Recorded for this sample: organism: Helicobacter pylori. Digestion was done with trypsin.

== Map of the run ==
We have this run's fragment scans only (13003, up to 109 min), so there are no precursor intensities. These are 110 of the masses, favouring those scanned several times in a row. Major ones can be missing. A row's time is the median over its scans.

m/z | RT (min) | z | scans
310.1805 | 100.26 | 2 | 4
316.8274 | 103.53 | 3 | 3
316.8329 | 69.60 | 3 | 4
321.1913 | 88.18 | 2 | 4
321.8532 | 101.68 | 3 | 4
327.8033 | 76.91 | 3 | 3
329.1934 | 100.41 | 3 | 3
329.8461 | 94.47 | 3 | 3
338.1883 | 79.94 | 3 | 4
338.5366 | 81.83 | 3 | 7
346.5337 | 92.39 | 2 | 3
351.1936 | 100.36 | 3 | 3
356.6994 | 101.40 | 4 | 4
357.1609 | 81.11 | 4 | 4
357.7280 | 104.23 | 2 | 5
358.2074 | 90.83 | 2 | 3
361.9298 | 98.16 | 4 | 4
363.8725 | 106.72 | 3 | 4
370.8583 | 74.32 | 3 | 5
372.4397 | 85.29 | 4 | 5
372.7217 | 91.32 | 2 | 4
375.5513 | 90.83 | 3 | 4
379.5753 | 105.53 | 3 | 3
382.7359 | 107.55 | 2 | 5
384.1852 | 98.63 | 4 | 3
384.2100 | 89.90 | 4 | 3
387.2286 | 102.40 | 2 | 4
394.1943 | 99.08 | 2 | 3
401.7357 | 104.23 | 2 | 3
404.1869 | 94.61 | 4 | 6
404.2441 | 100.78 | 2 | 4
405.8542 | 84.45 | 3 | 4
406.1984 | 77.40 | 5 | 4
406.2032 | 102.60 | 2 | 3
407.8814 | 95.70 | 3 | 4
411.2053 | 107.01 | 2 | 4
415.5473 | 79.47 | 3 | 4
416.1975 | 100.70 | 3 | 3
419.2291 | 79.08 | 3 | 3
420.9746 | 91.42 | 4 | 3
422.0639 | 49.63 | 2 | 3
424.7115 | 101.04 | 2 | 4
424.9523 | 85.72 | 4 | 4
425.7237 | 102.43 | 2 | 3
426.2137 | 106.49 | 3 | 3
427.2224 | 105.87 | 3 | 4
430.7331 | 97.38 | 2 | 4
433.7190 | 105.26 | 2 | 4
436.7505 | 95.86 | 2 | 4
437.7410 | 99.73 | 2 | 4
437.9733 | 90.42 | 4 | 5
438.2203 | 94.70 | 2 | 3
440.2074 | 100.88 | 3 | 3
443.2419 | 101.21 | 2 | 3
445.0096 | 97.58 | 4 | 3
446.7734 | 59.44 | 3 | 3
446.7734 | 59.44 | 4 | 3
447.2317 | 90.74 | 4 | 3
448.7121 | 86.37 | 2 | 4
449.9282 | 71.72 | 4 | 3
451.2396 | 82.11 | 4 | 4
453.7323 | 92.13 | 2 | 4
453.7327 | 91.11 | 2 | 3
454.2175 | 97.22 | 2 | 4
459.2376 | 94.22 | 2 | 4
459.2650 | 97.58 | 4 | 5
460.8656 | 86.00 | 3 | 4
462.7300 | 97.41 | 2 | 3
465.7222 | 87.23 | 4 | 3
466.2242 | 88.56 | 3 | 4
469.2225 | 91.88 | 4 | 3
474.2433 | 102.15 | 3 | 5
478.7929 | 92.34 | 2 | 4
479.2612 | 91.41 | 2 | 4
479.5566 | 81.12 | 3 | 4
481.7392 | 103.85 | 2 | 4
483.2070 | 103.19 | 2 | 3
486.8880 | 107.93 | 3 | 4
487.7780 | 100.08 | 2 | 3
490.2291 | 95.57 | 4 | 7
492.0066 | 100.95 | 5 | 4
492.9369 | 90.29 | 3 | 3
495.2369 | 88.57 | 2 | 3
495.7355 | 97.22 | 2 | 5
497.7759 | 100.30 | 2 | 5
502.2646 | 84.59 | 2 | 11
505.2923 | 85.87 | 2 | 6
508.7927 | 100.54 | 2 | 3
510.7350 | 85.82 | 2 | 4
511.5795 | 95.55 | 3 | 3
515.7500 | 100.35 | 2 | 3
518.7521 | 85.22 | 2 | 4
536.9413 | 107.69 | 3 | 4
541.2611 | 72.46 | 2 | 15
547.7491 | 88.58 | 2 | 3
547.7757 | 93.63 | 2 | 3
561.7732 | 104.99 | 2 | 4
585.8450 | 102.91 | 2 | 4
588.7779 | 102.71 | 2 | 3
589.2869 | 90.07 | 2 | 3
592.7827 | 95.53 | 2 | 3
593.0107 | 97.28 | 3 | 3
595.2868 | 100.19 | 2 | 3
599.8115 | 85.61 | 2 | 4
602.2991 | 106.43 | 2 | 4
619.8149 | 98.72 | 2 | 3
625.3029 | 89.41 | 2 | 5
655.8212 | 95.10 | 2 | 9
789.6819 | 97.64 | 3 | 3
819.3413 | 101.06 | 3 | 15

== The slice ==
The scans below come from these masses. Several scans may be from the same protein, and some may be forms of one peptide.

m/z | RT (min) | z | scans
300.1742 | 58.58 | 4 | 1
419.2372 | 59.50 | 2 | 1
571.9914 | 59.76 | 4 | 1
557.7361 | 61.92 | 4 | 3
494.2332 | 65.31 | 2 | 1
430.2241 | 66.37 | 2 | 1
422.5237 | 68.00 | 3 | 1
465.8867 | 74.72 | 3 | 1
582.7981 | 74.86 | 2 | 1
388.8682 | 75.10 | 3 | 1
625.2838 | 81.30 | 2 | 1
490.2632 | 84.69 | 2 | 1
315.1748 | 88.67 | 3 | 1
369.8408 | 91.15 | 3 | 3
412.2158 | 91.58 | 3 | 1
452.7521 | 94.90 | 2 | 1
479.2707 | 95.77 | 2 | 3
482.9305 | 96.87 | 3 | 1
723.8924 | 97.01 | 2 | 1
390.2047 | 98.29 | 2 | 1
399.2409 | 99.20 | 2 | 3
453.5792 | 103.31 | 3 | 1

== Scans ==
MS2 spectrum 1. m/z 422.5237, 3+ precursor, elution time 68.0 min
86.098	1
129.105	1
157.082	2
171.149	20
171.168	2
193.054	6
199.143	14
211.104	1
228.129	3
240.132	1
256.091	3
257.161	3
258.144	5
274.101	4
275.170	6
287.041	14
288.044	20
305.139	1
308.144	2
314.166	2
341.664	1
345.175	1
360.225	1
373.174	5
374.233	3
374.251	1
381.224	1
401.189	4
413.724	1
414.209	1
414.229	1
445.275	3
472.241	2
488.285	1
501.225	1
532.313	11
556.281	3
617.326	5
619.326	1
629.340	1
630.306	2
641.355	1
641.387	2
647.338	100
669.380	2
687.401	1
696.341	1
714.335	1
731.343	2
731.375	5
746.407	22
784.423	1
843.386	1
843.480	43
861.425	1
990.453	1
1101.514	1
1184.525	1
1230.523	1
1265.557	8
Putative IDs:
1. M(ox)QENQTHSFK, highly likely, 90%
From: DUF2130 domain-containing protein (HG562_05560, A0AAE7TRG5)
Assignments: 401.189 = precursor-CH4SO(3+) | 619.326 = y5 | 861.425 = y7 | 990.453 = y8 | 1101.514 = y9-NH3 | 1265.557 = precursor
Apparently also in the isolation window: VVDSAVQK (2+), giving 199.143 = b2 | 275.170 = y2 | 445.275 = y4 | 472.241 = b5 | 532.313 = y5 | 647.338 = y6 | 746.407 = y7

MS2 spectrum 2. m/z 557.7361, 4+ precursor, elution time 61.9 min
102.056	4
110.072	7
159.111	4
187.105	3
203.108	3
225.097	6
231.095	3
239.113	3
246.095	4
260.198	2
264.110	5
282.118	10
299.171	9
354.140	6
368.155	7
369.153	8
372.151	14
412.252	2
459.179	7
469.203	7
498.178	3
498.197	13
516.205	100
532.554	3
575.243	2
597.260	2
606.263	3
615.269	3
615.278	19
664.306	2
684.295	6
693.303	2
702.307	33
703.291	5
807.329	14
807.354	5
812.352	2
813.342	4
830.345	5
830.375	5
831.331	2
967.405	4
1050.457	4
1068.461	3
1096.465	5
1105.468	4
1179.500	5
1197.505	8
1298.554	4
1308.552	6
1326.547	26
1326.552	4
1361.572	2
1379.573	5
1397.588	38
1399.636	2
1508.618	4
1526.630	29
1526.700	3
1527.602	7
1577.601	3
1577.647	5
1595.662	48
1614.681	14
Putative IDs:
1. TEHTHSHHTEEAESVGSHSE, almost certain, 99%
From: Small ribosomal subunit protein bS6 (rpsF, P56013)
Assignments: 102.056 = imm(E) | 110.072 = imm(H) | 225.097 = internal HS | 231.095 = b2 | 239.113 = internal HT | 264.110 = internal GSH-H2O | 282.118 = internal GSH | 354.140 = y3-H2O | 368.155 = b3 | 369.153 = internal GSHS | 372.151 = y3 | 459.179 = y4 | 469.203 = b4 | 498.197 = y5-H2O | 516.205 = y5 | 597.260 = y6-H2O | 606.263 = b5 | 615.269 = y6 | 684.295 = y7-H2O | 693.303 = b6 | 702.307 = y7 | 807.329 = b14(2+) | 812.352 = b7-H2O | 813.342 = y8-H2O | 830.345 = b7 | 967.405 = b8 | 1050.457 = b9-H2O | 1068.461 = b9 | 1179.500 = b10-H2O | 1197.505 = b10 | 1298.554 = a11 | 1308.552 = b11-H2O | 1326.547 = b11 | 1379.573 = b12-H2O | 1397.588 = b12 | 1508.618 = b13-H2O | 1526.630 = b13 | 1595.662 = b14-H2O

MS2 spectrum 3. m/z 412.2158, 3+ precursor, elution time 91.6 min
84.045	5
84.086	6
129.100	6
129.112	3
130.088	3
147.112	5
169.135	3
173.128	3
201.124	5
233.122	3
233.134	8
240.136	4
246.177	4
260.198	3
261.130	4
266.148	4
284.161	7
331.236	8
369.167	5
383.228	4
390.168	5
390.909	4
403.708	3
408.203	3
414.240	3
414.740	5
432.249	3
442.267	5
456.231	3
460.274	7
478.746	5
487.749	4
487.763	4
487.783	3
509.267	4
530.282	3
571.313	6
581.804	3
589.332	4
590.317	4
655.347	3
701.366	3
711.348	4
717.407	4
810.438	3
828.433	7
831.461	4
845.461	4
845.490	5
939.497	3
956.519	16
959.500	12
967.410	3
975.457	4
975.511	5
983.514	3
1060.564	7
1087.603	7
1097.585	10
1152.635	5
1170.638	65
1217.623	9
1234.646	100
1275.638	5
Putative IDs:
1. M(ox)LEQKEEALK, almost certain, 99%
From: a variant or close relative of DUF2130 domain-containing protein (HG562_05560, A0AAE7TRG5)
Assignments: 84.045 = imm(E-H2O) | 130.088 = y1-NH3 | 147.112 = y1 | 233.134 = a2 | 260.198 = y2 | 261.130 = b2 | 331.236 = y3 | 390.168 = b3 | 414.240 = y7-H2O(2+) | 442.267 = y4-H2O | 460.274 = y4 | 487.763 = y8(2+) | 571.313 = y5-H2O | 717.407 = y6 | 828.433 = y7-NH3 | 845.461 = y7 | 956.519 = y8-H2O | 975.457 = b8 | 1087.603 = y9 | 1234.646 = precursor

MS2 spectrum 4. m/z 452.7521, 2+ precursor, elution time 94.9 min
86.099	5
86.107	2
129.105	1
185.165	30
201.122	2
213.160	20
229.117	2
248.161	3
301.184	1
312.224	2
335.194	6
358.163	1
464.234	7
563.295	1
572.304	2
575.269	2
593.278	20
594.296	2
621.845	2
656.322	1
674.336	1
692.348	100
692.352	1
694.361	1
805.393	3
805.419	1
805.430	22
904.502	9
Putative IDs:
1. VLVEESTK, almost certain, 99%
From: a variant or close relative of Phosphogluconate dehydratase (edd, P56111)
Assignments: 185.165 = a2 | 201.122 = internal VE-CO | 213.160 = b2 | 229.117 = internal VE | 248.161 = y2 | 312.224 = b3 | 335.194 = y3 | 358.163 = internal VEE | 464.234 = y4 | 575.269 = y5-H2O | 593.278 = y5 | 674.336 = y6-H2O | 692.348 = y6 | 805.430 = y7 | 904.502 = precursor

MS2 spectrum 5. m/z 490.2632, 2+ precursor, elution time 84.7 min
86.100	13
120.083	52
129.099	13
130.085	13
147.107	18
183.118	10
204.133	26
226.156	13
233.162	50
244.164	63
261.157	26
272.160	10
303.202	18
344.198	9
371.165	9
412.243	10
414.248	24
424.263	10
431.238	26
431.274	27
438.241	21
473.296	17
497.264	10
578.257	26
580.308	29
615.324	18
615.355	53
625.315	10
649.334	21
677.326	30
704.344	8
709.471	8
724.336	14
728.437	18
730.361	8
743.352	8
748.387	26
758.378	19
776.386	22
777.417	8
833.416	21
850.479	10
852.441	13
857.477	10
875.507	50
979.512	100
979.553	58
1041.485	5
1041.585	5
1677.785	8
Putative IDs:
1. EYREVVGK, almost certain, 98%
From: NADH-quinone oxidoreductase (B0X64_04090, A0A3N5CQW8)
Assignments: 130.085 = y1-NH3 | 204.133 = y2 | 303.202 = y3 | 578.257 = b4 | 649.334 = a5 | 677.326 = b5 | 758.378 = b6-H2O | 833.416 = b7 | 850.479 = y7

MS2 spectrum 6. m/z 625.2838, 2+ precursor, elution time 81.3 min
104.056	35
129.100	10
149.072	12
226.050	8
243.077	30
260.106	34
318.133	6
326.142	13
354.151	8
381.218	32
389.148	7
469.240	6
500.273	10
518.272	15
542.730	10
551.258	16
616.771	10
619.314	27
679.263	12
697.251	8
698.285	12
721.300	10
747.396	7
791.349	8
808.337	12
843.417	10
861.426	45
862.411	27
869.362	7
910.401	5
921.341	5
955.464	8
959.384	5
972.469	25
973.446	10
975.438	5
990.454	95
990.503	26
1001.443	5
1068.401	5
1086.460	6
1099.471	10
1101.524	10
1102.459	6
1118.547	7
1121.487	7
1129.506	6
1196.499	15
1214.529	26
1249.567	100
Against scan 1, this peptide measures about 16.00 Da lighter. Shared peaks include that scan's y5, y7 and y8.
Putative IDs:
1. MQENQTHSFK, almost certain, 99%
From: DUF2130 domain-containing protein (HG562_05560, A0AAE7TRG5)
Assignments: 104.056 = imm(M) | 129.100 = y1-H2O | 243.077 = b2-NH3 | 260.106 = b2 | 381.218 = y3 | 389.148 = b3 | 518.272 = y4 | 551.258 = y9-NH3(2+) | 616.771 = precursor-NH3(2+) | 619.314 = y5 | 843.417 = y7-H2O | 861.426 = y7 | 869.362 = b7 | 972.469 = y8-H2O | 973.446 = y8-NH3 | 990.454 = y8 | 1249.567 = precursor

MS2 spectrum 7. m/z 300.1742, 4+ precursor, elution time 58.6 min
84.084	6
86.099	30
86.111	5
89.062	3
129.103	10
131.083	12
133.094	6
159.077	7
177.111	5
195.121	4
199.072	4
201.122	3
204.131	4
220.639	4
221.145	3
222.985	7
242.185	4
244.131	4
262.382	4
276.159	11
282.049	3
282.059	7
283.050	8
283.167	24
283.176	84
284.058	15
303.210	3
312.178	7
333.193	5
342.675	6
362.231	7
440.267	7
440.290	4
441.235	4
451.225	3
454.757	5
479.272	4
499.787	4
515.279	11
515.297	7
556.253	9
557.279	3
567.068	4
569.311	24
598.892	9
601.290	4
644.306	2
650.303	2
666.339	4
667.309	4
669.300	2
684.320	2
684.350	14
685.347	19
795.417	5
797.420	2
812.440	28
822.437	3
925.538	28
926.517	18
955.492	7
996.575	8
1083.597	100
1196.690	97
Putative IDs:
1. ISAIKDEHRK picked at isotope +1, almost certain, 99%
From: Phosphogluconate dehydratase (edd, P56111)
Assignments: 129.103 = y1-H2O | 201.122 = b2 | 220.639 = y3(2+) | 276.159 = y4-H2O(2+) | 303.210 = y2 | 342.675 = y5(2+) | 440.267 = y3 | 454.757 = y7-NH3(2+) | 569.311 = y4 | 666.339 = y5-H2O | 667.309 = y5-NH3 | 684.350 = y5 | 685.347 = y5+i | 795.417 = y6-NH3 | 812.440 = y6 | 925.538 = y7 | 996.575 = y8 | 1083.597 = y9

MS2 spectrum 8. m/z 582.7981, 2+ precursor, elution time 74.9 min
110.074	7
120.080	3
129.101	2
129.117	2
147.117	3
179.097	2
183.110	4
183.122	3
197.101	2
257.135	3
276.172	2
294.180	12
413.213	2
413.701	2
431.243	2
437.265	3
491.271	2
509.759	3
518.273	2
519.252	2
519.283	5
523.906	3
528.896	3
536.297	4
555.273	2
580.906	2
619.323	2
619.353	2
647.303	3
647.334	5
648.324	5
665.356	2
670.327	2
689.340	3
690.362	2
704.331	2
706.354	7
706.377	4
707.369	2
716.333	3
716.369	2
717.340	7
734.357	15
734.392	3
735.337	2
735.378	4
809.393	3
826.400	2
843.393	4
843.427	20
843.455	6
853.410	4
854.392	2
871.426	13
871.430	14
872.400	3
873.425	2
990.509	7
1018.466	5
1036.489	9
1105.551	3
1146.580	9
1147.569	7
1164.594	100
Putative IDs:
1. RAQYQSHFK, almost certain, 99%
From: DUF2130 domain-containing protein (HG562_05560, A0AAE7TRG5)
Assignments: 110.074 = imm(H) | 120.080 = imm(F) | 129.101 = y1-H2O | 276.172 = y2-H2O | 294.180 = y2 | 431.243 = y3 | 518.273 = y4 | 647.334 = b5 | 716.333 = b6-H2O | 717.340 = b6-NH3 | 734.357 = b6 | 809.393 = y6 | 843.427 = a7 | 853.410 = b7-H2O | 854.392 = b7-NH3 | 871.426 = b7 | 1018.466 = b8 | 1164.594 = precursor

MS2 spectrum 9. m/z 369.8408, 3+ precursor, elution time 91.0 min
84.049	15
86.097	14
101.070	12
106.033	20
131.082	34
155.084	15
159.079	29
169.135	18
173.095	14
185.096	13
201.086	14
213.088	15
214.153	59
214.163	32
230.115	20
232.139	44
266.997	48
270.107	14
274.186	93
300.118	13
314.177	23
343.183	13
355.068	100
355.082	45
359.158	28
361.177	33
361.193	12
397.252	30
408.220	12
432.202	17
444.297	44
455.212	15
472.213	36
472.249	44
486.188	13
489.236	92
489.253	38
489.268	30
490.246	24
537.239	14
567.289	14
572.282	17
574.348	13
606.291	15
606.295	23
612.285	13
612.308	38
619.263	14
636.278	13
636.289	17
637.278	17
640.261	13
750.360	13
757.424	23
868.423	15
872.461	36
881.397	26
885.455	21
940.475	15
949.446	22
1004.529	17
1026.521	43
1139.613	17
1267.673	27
Putative IDs:
1. SAAELM(ox)QEGR, almost certain, 99%
From: a variant or close relative of Urease subunit alpha (ureA, Q9ZMZ4)
Assignments: 86.097 = imm(L/I) | 101.070 = imm(Q) | 131.082 = a2 | 159.079 = b2 | 230.115 = b3 | 232.139 = y2 | 359.158 = b4 | 361.177 = y3 | 472.213 = y4-NH3 | 472.249 = b5 | 489.236 = y4 | 572.282 = y5-CH4SO | 619.263 = b6 | 636.278 = y5 | 949.446 = y8

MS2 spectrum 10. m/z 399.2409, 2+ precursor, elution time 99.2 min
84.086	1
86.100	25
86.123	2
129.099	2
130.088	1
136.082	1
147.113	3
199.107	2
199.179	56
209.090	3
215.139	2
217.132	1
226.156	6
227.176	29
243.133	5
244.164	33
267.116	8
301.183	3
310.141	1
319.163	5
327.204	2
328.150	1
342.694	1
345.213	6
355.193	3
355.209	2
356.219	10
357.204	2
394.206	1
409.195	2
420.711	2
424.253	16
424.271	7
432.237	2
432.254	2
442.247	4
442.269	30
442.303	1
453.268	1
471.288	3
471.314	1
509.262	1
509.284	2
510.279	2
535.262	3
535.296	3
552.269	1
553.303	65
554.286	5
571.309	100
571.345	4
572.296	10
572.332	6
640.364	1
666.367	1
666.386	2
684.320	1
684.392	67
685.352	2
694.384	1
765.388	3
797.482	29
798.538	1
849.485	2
Putative IDs:
1. IIEPTPK, almost certain, 99%
From: NADH-quinone oxidoreductase (B0X64_04090, A0A3N5CQW8)
Assignments: 130.088 = y1-NH3 | 147.113 = y1 | 199.107 = internal PT | 199.179 = a2 | 215.139 = internal IE-CO | 226.156 = y2-H2O | 227.176 = b2 | 243.133 = internal IE | 244.164 = y2 | 310.141 = internal EPT-H2O | 327.204 = y3-H2O | 328.150 = internal EPT | 342.694 = y6(2+) | 345.213 = y3 | 356.219 = b3 | 424.253 = y4-H2O | 442.269 = y4 | 453.268 = b4 | 553.303 = y5-H2O | 554.286 = y5-NH3 | 571.309 = y5 | 666.386 = y6-H2O | 684.392 = y6 | 797.482 = precursor

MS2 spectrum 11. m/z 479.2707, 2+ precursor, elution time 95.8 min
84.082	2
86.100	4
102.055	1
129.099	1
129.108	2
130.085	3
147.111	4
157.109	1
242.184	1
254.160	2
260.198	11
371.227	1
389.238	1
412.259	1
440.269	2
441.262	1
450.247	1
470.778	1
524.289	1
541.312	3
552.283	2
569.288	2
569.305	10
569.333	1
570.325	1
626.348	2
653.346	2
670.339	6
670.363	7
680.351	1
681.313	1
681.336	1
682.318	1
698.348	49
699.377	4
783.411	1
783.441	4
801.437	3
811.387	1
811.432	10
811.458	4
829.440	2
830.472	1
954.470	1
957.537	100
Putative IDs:
1. RPSVEEIK, almost certain, 99%
From: NADH dehydrogenase (B0X69_08510, A0A4Y4WQZ7)
Assignments: 84.082 = imm(K-NH3) | 102.055 = imm(E) | 130.085 = y1-NH3 | 147.111 = y1 | 254.160 = b2 | 260.198 = y2 | 371.227 = y3-H2O | 389.238 = y3 | 440.269 = b4 | 541.312 = a5 | 552.283 = b5-NH3 | 569.305 = b5 | 681.313 = b6-NH3 | 698.348 = b6 | 783.411 = y7-H2O | 783.441 = a7 | 801.437 = y7 | 811.432 = b7 | 957.537 = precursor

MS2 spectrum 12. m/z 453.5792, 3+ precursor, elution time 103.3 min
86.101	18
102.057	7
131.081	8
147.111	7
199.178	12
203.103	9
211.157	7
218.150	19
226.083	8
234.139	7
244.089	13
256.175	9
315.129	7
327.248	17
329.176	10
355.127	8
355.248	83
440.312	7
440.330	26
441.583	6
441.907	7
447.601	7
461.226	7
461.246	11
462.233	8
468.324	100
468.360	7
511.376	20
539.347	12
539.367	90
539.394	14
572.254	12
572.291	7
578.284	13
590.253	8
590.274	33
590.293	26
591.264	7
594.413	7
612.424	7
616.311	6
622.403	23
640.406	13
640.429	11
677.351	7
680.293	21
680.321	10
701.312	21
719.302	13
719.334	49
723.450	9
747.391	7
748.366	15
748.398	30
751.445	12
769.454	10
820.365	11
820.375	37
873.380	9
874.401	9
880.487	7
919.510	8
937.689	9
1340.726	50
Putative IDs:
1. RVVIATEENEAK, almost certain, 99%
From: Riboflavin biosynthesis protein RibD (C2842_07820, A0AAC8N348)
Assignments: 147.111 = y1 | 218.150 = y2 | 256.175 = b2 | 315.129 = internal NEA | 327.248 = a3 | 329.176 = y3-H2O | 355.248 = b3 | 440.330 = a4 | 461.226 = y4 | 468.324 = b4 | 539.367 = b5 | 572.254 = y5-H2O | 590.274 = y5 | 622.403 = b6-H2O | 640.406 = b6 | 701.312 = y6-H2O | 719.334 = y6 | 751.445 = b7-H2O | 769.454 = b7 | 820.365 = y7 | 873.380 = y8-H2O | 880.487 = b8-H2O

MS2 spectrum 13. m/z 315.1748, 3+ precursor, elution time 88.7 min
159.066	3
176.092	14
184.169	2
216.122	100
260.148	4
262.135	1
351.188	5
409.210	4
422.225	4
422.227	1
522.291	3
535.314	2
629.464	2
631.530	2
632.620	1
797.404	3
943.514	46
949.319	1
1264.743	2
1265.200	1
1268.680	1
Putative IDs:
1. RGHALFDK, highly likely, 90%
From: Type II/IV secretion system ATPase subunit (RGC53_06875, A0AAW8XFG8)
Assignments: 351.188 = b3 | 409.210 = y3 | 422.225 = b4 | 522.291 = y4 | 535.314 = b5 | 797.404 = b7 | 943.514 = precursor

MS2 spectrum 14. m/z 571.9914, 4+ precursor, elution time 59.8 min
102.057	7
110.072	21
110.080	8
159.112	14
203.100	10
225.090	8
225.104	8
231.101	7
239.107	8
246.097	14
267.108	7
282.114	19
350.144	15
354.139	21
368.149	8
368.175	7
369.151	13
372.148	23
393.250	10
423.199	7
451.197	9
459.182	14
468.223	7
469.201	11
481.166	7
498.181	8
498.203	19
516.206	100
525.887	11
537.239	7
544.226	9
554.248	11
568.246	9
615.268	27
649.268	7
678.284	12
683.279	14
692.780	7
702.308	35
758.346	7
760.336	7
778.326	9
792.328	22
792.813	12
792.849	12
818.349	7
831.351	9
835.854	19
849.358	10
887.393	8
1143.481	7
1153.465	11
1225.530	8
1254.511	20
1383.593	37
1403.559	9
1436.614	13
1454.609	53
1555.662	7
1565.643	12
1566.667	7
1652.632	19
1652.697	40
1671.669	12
Putative IDs:
1. TEHTHSH(cam)HTEEAESVGSHSE, less likely, 25%
2. TEHTH(cam)SHHTEEAESVGSHSE, less likely, 25%
3. TEHTHSHH(cam)TEEAESVGSHSE, less likely, 15%
From: Small ribosomal subunit protein bS6 (rpsF, P56013), if the peptide is right
Assignments, taking the likeliest candidate: 110.072 = imm(H) | 203.100 = a2 | 231.101 = b2 | 267.108 = internal EH | 350.144 = b3-H2O | 354.139 = y3-H2O | 368.149 = b3 | 369.151 = internal GSHS | 372.148 = y3 | 451.197 = b4-H2O | 459.182 = y4 | 469.201 = b4 | 498.203 = y5-H2O | 516.206 = y5 | 554.248 = b9-H2O(2+) | 615.268 = y6 | 683.279 = b11-H2O(2+) | 702.308 = y7 | 792.328 = b13(2+) | 831.351 = y8 | 835.854 = b14(2+) | 887.393 = b7 | 1254.511 = b10 | 1383.593 = b11 | 1436.614 = b12-H2O | 1454.609 = b12 | 1565.643 = b13-H2O | 1652.697 = b14-H2O

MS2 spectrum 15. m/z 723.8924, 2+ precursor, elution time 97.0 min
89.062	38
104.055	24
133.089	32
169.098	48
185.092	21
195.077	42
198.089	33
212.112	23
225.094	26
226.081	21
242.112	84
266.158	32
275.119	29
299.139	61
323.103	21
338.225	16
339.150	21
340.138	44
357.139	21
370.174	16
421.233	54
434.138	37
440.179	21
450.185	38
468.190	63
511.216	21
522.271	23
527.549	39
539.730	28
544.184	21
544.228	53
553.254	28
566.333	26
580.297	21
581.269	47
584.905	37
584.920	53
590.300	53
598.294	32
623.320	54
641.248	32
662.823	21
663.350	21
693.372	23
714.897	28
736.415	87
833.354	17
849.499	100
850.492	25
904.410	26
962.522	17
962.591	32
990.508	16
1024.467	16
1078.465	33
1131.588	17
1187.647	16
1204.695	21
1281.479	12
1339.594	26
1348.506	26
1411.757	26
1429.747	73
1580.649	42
Putative IDs:
1. QNNQIIITTHHK, almost certain, 99%
From: Endonuclease MutS2 (mutS2, O25338)
Assignments: 225.094 = b2-H2O | 226.081 = b2-NH3 | 421.233 = y3 | 468.190 = b4-NH3 | 522.271 = y4 | 580.297 = b5-H2O | 581.269 = b5-NH3 | 598.294 = b5 | 623.320 = y5 | 693.372 = b6-H2O | 714.897 = precursor-H2O(2+) | 736.415 = y6 | 849.499 = y7 | 962.591 = y8 | 1187.647 = y10-NH3 | 1204.695 = y10

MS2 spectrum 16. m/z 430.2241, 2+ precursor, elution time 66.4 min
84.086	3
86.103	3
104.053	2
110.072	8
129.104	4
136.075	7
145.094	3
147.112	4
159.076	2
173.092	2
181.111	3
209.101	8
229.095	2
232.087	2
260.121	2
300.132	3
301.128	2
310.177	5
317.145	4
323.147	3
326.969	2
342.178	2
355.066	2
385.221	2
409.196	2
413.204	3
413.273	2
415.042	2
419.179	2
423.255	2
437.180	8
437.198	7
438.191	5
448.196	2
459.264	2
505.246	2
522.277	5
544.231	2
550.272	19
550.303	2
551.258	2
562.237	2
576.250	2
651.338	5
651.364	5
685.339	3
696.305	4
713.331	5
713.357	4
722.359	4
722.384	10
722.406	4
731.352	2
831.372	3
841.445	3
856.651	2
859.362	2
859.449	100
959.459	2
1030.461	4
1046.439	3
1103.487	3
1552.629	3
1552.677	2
Putative IDs:
1. HANNLYK, almost certain, 99%
From: 2,3,4,5-tetrahydropyridine-2,6-dicarboxylate N-succinyltransferase (dapD, O25343)
Assignments: 110.072 = imm(H) | 129.104 = y1-H2O | 136.075 = imm(Y) | 147.112 = y1 | 181.111 = a2 | 209.101 = b2 | 310.177 = y2 | 323.147 = b3 | 342.178 = internal NNL | 419.179 = b4-H2O | 423.255 = y3 | 522.277 = a5 | 550.272 = b5 | 651.338 = y5 | 685.339 = a6 | 696.305 = b6-NH3 | 713.331 = b6 | 722.384 = y6

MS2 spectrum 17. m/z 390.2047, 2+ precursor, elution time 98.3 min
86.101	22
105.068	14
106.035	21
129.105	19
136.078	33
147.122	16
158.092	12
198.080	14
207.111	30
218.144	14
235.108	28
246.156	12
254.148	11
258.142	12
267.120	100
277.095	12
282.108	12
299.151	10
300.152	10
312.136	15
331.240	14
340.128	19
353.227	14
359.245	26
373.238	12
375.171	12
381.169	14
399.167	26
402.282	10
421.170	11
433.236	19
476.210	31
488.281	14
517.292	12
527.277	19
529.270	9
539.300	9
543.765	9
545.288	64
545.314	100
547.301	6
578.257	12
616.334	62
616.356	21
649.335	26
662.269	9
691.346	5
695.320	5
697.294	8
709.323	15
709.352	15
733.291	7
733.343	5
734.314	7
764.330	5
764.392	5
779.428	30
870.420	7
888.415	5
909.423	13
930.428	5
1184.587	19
Putative IDs:
1. YAGELAR, almost certain, 98%
From: Urease subunit alpha (ureA, Q9ZMZ4)
Assignments: 136.078 = imm(Y) | 158.092 = y1-NH3 | 207.111 = a2 | 235.108 = b2 | 246.156 = y2 | 359.245 = y3 | 421.170 = b4 | 488.281 = y4 | 545.314 = y5 | 616.334 = y6

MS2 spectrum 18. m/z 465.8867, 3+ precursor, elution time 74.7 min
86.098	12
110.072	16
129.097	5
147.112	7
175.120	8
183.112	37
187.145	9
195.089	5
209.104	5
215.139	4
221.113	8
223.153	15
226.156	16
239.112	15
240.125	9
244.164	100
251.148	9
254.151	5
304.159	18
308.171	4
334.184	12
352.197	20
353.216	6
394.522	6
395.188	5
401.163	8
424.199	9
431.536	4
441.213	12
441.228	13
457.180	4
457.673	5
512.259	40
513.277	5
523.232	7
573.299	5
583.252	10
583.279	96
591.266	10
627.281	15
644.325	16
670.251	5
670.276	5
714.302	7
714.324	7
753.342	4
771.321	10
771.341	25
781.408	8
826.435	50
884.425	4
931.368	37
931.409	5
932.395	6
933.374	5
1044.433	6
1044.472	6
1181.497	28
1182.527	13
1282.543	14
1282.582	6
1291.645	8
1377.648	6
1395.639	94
Putative IDs:
1. ITHIC(cam)GSDAHER, almost certain, 99%
From: UDP-N-acetylglucosamine--N-acetylmuramyl-(pentapeptide) pyrophosphoryl-undecaprenol N-acetylglucosamine transferase (murG, A0A7Z6SSB6)
Assignments: 86.098 = imm(L/I) | 110.072 = imm(H) | 175.120 = y1 | 187.145 = a2 | 215.139 = b2 | 221.113 = y3(2+) | 304.159 = y2 | 334.184 = b3-H2O | 352.197 = b3 | 424.199 = y3-NH3 | 441.213 = y3 | 457.180 = y8-H2O(2+) | 457.673 = y8-NH3(2+) | 512.259 = y4 | 591.266 = y10(2+) | 627.281 = y5 | 714.324 = y6 | 753.342 = y7-H2O | 771.341 = y7 | 931.368 = y8 | 1044.472 = y9 | 1181.497 = y10 | 1282.543 = y11 | 1395.639 = precursor

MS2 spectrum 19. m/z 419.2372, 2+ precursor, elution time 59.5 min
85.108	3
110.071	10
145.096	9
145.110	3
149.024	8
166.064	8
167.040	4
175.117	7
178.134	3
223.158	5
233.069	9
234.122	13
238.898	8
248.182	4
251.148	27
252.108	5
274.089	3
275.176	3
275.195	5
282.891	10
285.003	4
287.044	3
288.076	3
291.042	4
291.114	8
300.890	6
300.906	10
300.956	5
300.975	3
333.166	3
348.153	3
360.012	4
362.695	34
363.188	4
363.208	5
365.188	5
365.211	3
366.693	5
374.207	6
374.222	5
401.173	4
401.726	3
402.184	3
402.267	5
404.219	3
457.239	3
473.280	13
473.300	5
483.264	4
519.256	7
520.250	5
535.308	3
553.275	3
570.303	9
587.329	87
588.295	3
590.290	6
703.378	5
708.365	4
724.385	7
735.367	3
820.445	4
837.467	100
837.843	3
Putative IDs:
1. IHNVAQR, almost certain, 99%
From: Aspartokinase (lysC, O25827)
Assignments: 110.071 = imm(H) | 175.117 = y1 | 223.158 = a2 | 251.148 = b2 | 362.695 = y6(2+) | 365.188 = b3 | 374.207 = y3 | 473.280 = y4 | 535.308 = b5 | 570.303 = y5-NH3 | 587.329 = y5 | 724.385 = y6 | 837.467 = precursor

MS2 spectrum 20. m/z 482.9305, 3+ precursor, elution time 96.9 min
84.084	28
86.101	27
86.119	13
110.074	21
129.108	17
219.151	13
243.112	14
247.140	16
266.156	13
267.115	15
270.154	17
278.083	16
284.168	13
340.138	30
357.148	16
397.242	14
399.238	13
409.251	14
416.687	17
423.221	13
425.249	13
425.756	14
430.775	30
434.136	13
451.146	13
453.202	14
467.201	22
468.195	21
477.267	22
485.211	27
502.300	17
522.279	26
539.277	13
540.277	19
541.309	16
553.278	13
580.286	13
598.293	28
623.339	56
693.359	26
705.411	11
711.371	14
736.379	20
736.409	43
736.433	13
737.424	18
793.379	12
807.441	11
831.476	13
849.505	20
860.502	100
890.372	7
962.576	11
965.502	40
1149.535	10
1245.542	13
The same neutral mass as scan 15, in a different charge state and at about the same time. Shared peaks include that scan's b5, y4, y6, y7 and y8.
Putative IDs:
1. QNNQIIITTHHK, almost certain, 99%
From: Endonuclease MutS2 (mutS2, O25338)
Assignments: 110.074 = imm(H) | 243.112 = b2 | 284.168 = y2 | 357.148 = b3 | 425.249 = y7(2+) | 467.201 = b4-H2O | 485.211 = b4 | 522.279 = y4 | 580.286 = b5-H2O | 598.293 = b5 | 693.359 = b6-H2O | 711.371 = b6 | 736.409 = y6 | 807.441 = b7-NH3 | 831.476 = y7-H2O | 849.505 = y7 | 962.576 = y8

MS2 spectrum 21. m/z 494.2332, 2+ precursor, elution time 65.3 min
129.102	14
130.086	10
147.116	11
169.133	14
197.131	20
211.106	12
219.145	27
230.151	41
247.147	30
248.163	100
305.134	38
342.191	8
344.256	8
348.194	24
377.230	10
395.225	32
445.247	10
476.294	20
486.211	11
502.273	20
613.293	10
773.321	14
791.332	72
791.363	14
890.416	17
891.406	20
Putative IDs:
1. PVC(cam)EGPGGSK, almost certain, 99%
From: Formamidase (amiF, O25836)
Assignments: 129.102 = y1-H2O | 130.086 = y1-NH3 | 147.116 = y1 | 169.133 = a2 | 197.131 = b2 | 348.194 = y4 | 445.247 = y5 | 486.211 = b4 | 502.273 = y6 | 890.416 = y9

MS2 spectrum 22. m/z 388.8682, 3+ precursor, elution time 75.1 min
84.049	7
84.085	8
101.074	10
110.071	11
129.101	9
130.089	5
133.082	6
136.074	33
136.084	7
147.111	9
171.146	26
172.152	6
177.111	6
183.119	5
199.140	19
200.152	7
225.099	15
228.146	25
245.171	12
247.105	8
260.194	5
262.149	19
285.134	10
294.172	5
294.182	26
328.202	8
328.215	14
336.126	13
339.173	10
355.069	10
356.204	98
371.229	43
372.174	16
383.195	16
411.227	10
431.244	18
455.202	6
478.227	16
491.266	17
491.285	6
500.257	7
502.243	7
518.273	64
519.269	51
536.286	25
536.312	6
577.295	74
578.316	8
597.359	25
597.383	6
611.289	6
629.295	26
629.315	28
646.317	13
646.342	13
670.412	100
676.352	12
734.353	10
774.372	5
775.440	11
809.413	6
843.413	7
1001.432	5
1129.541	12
Same neutral mass as scan 8, in a different charge state and at about the same time. Recurring here: that scan's b6, y2, y3 and y4.
Putative IDs:
1. RAQYQSHFK, almost certain, 99%
From: DUF2130 domain-containing protein (HG562_05560, A0AAE7TRG5)
Assignments: 110.071 = imm(H) | 129.101 = y1-H2O | 130.089 = y1-NH3 | 136.074 = imm(Y) | 147.111 = y1 | 200.152 = a2 | 225.099 = internal SH | 228.146 = b2 | 285.134 = internal HF | 294.182 = y2 | 328.215 = a3 | 339.173 = b3-NH3 | 356.204 = b3 | 383.195 = precursor-NH3(3+) | 431.244 = y3 | 500.257 = y4-H2O | 502.243 = b4-NH3 | 518.273 = y4 | 519.269 = b4 | 629.295 = y5-NH3 | 629.315 = b5-H2O | 646.342 = y5 | 734.353 = b6

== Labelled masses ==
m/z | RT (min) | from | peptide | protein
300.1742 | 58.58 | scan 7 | ISAIKDEHRK picked at isotope +1 | edd
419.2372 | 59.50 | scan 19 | IHNVAQR | lysC
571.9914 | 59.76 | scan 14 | TEHTHSH(cam)HTEEAESVGSHSE (only a guess) | rpsF, if the peptide is right
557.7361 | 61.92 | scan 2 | TEHTHSHHTEEAESVGSHSE | rpsF
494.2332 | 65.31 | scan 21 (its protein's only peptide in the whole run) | PVC(cam)EGPGGSK | amiF (rests on one peptide)
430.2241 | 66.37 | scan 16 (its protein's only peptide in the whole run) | HANNLYK | dapD (rests on one peptide)
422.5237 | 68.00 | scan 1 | M(ox)QENQTHSFK | DUF2130 domain-containing protein (A0AAE7TRG5)
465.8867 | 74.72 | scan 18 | ITHIC(cam)GSDAHER | murG
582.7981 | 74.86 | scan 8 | RAQYQSHFK | DUF2130 domain-containing protein (A0AAE7TRG5)
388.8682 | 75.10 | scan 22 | RAQYQSHFK | DUF2130 domain-containing protein (A0AAE7TRG5)
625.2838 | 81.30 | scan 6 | MQENQTHSFK | DUF2130 domain-containing protein (A0AAE7TRG5)
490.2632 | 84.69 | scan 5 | EYREVVGK | NADH-quinone oxidoreductase (A0A3N5CQW8)
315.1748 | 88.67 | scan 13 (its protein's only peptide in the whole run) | RGHALFDK | Type II/IV secretion system ATPase subunit (A0AAW8XFG8) (rests on one peptide)
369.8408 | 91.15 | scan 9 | SAAELM(ox)QEGR | a variant or close relative of ureA
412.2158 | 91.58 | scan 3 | M(ox)LEQKEEALK | a variant or close relative of DUF2130 domain-containing protein (A0AAE7TRG5)
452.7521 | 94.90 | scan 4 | VLVEESTK | a variant or close relative of edd
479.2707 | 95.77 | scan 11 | RPSVEEIK | NADH dehydrogenase (A0A4Y4WQZ7)
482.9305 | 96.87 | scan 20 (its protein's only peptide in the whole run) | QNNQIIITTHHK | mutS2 (rests on one peptide)
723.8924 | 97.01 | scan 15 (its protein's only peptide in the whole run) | QNNQIIITTHHK | mutS2 (rests on one peptide)
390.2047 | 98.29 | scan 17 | YAGELAR | ureA
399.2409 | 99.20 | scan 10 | IIEPTPK | NADH-quinone oxidoreductase (A0A3N5CQW8)
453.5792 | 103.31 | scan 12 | RVVIATEENEAK | Riboflavin biosynthesis protein RibD (A0AAC8N348)

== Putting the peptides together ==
- Scans 1, 3, 6, 8 and 22: 3 peptides of DUF2130 domain-containing protein (HG562_05560, A0AAE7TRG5) or of its close relatives.
- Scans 4 and 7: 2 peptides of Phosphogluconate dehydratase (edd, P56111) or of its close relatives.
- Scans 5 and 10: 2 peptides of NADH-quinone oxidoreductase (B0X64_04090, A0A3N5CQW8). These scans cover residues 24-30 and 200-207 of its 266 residues.
- Scans 9 and 17: 2 peptides of Urease subunit alpha (ureA, Q9ZMZ4) or of its close relatives.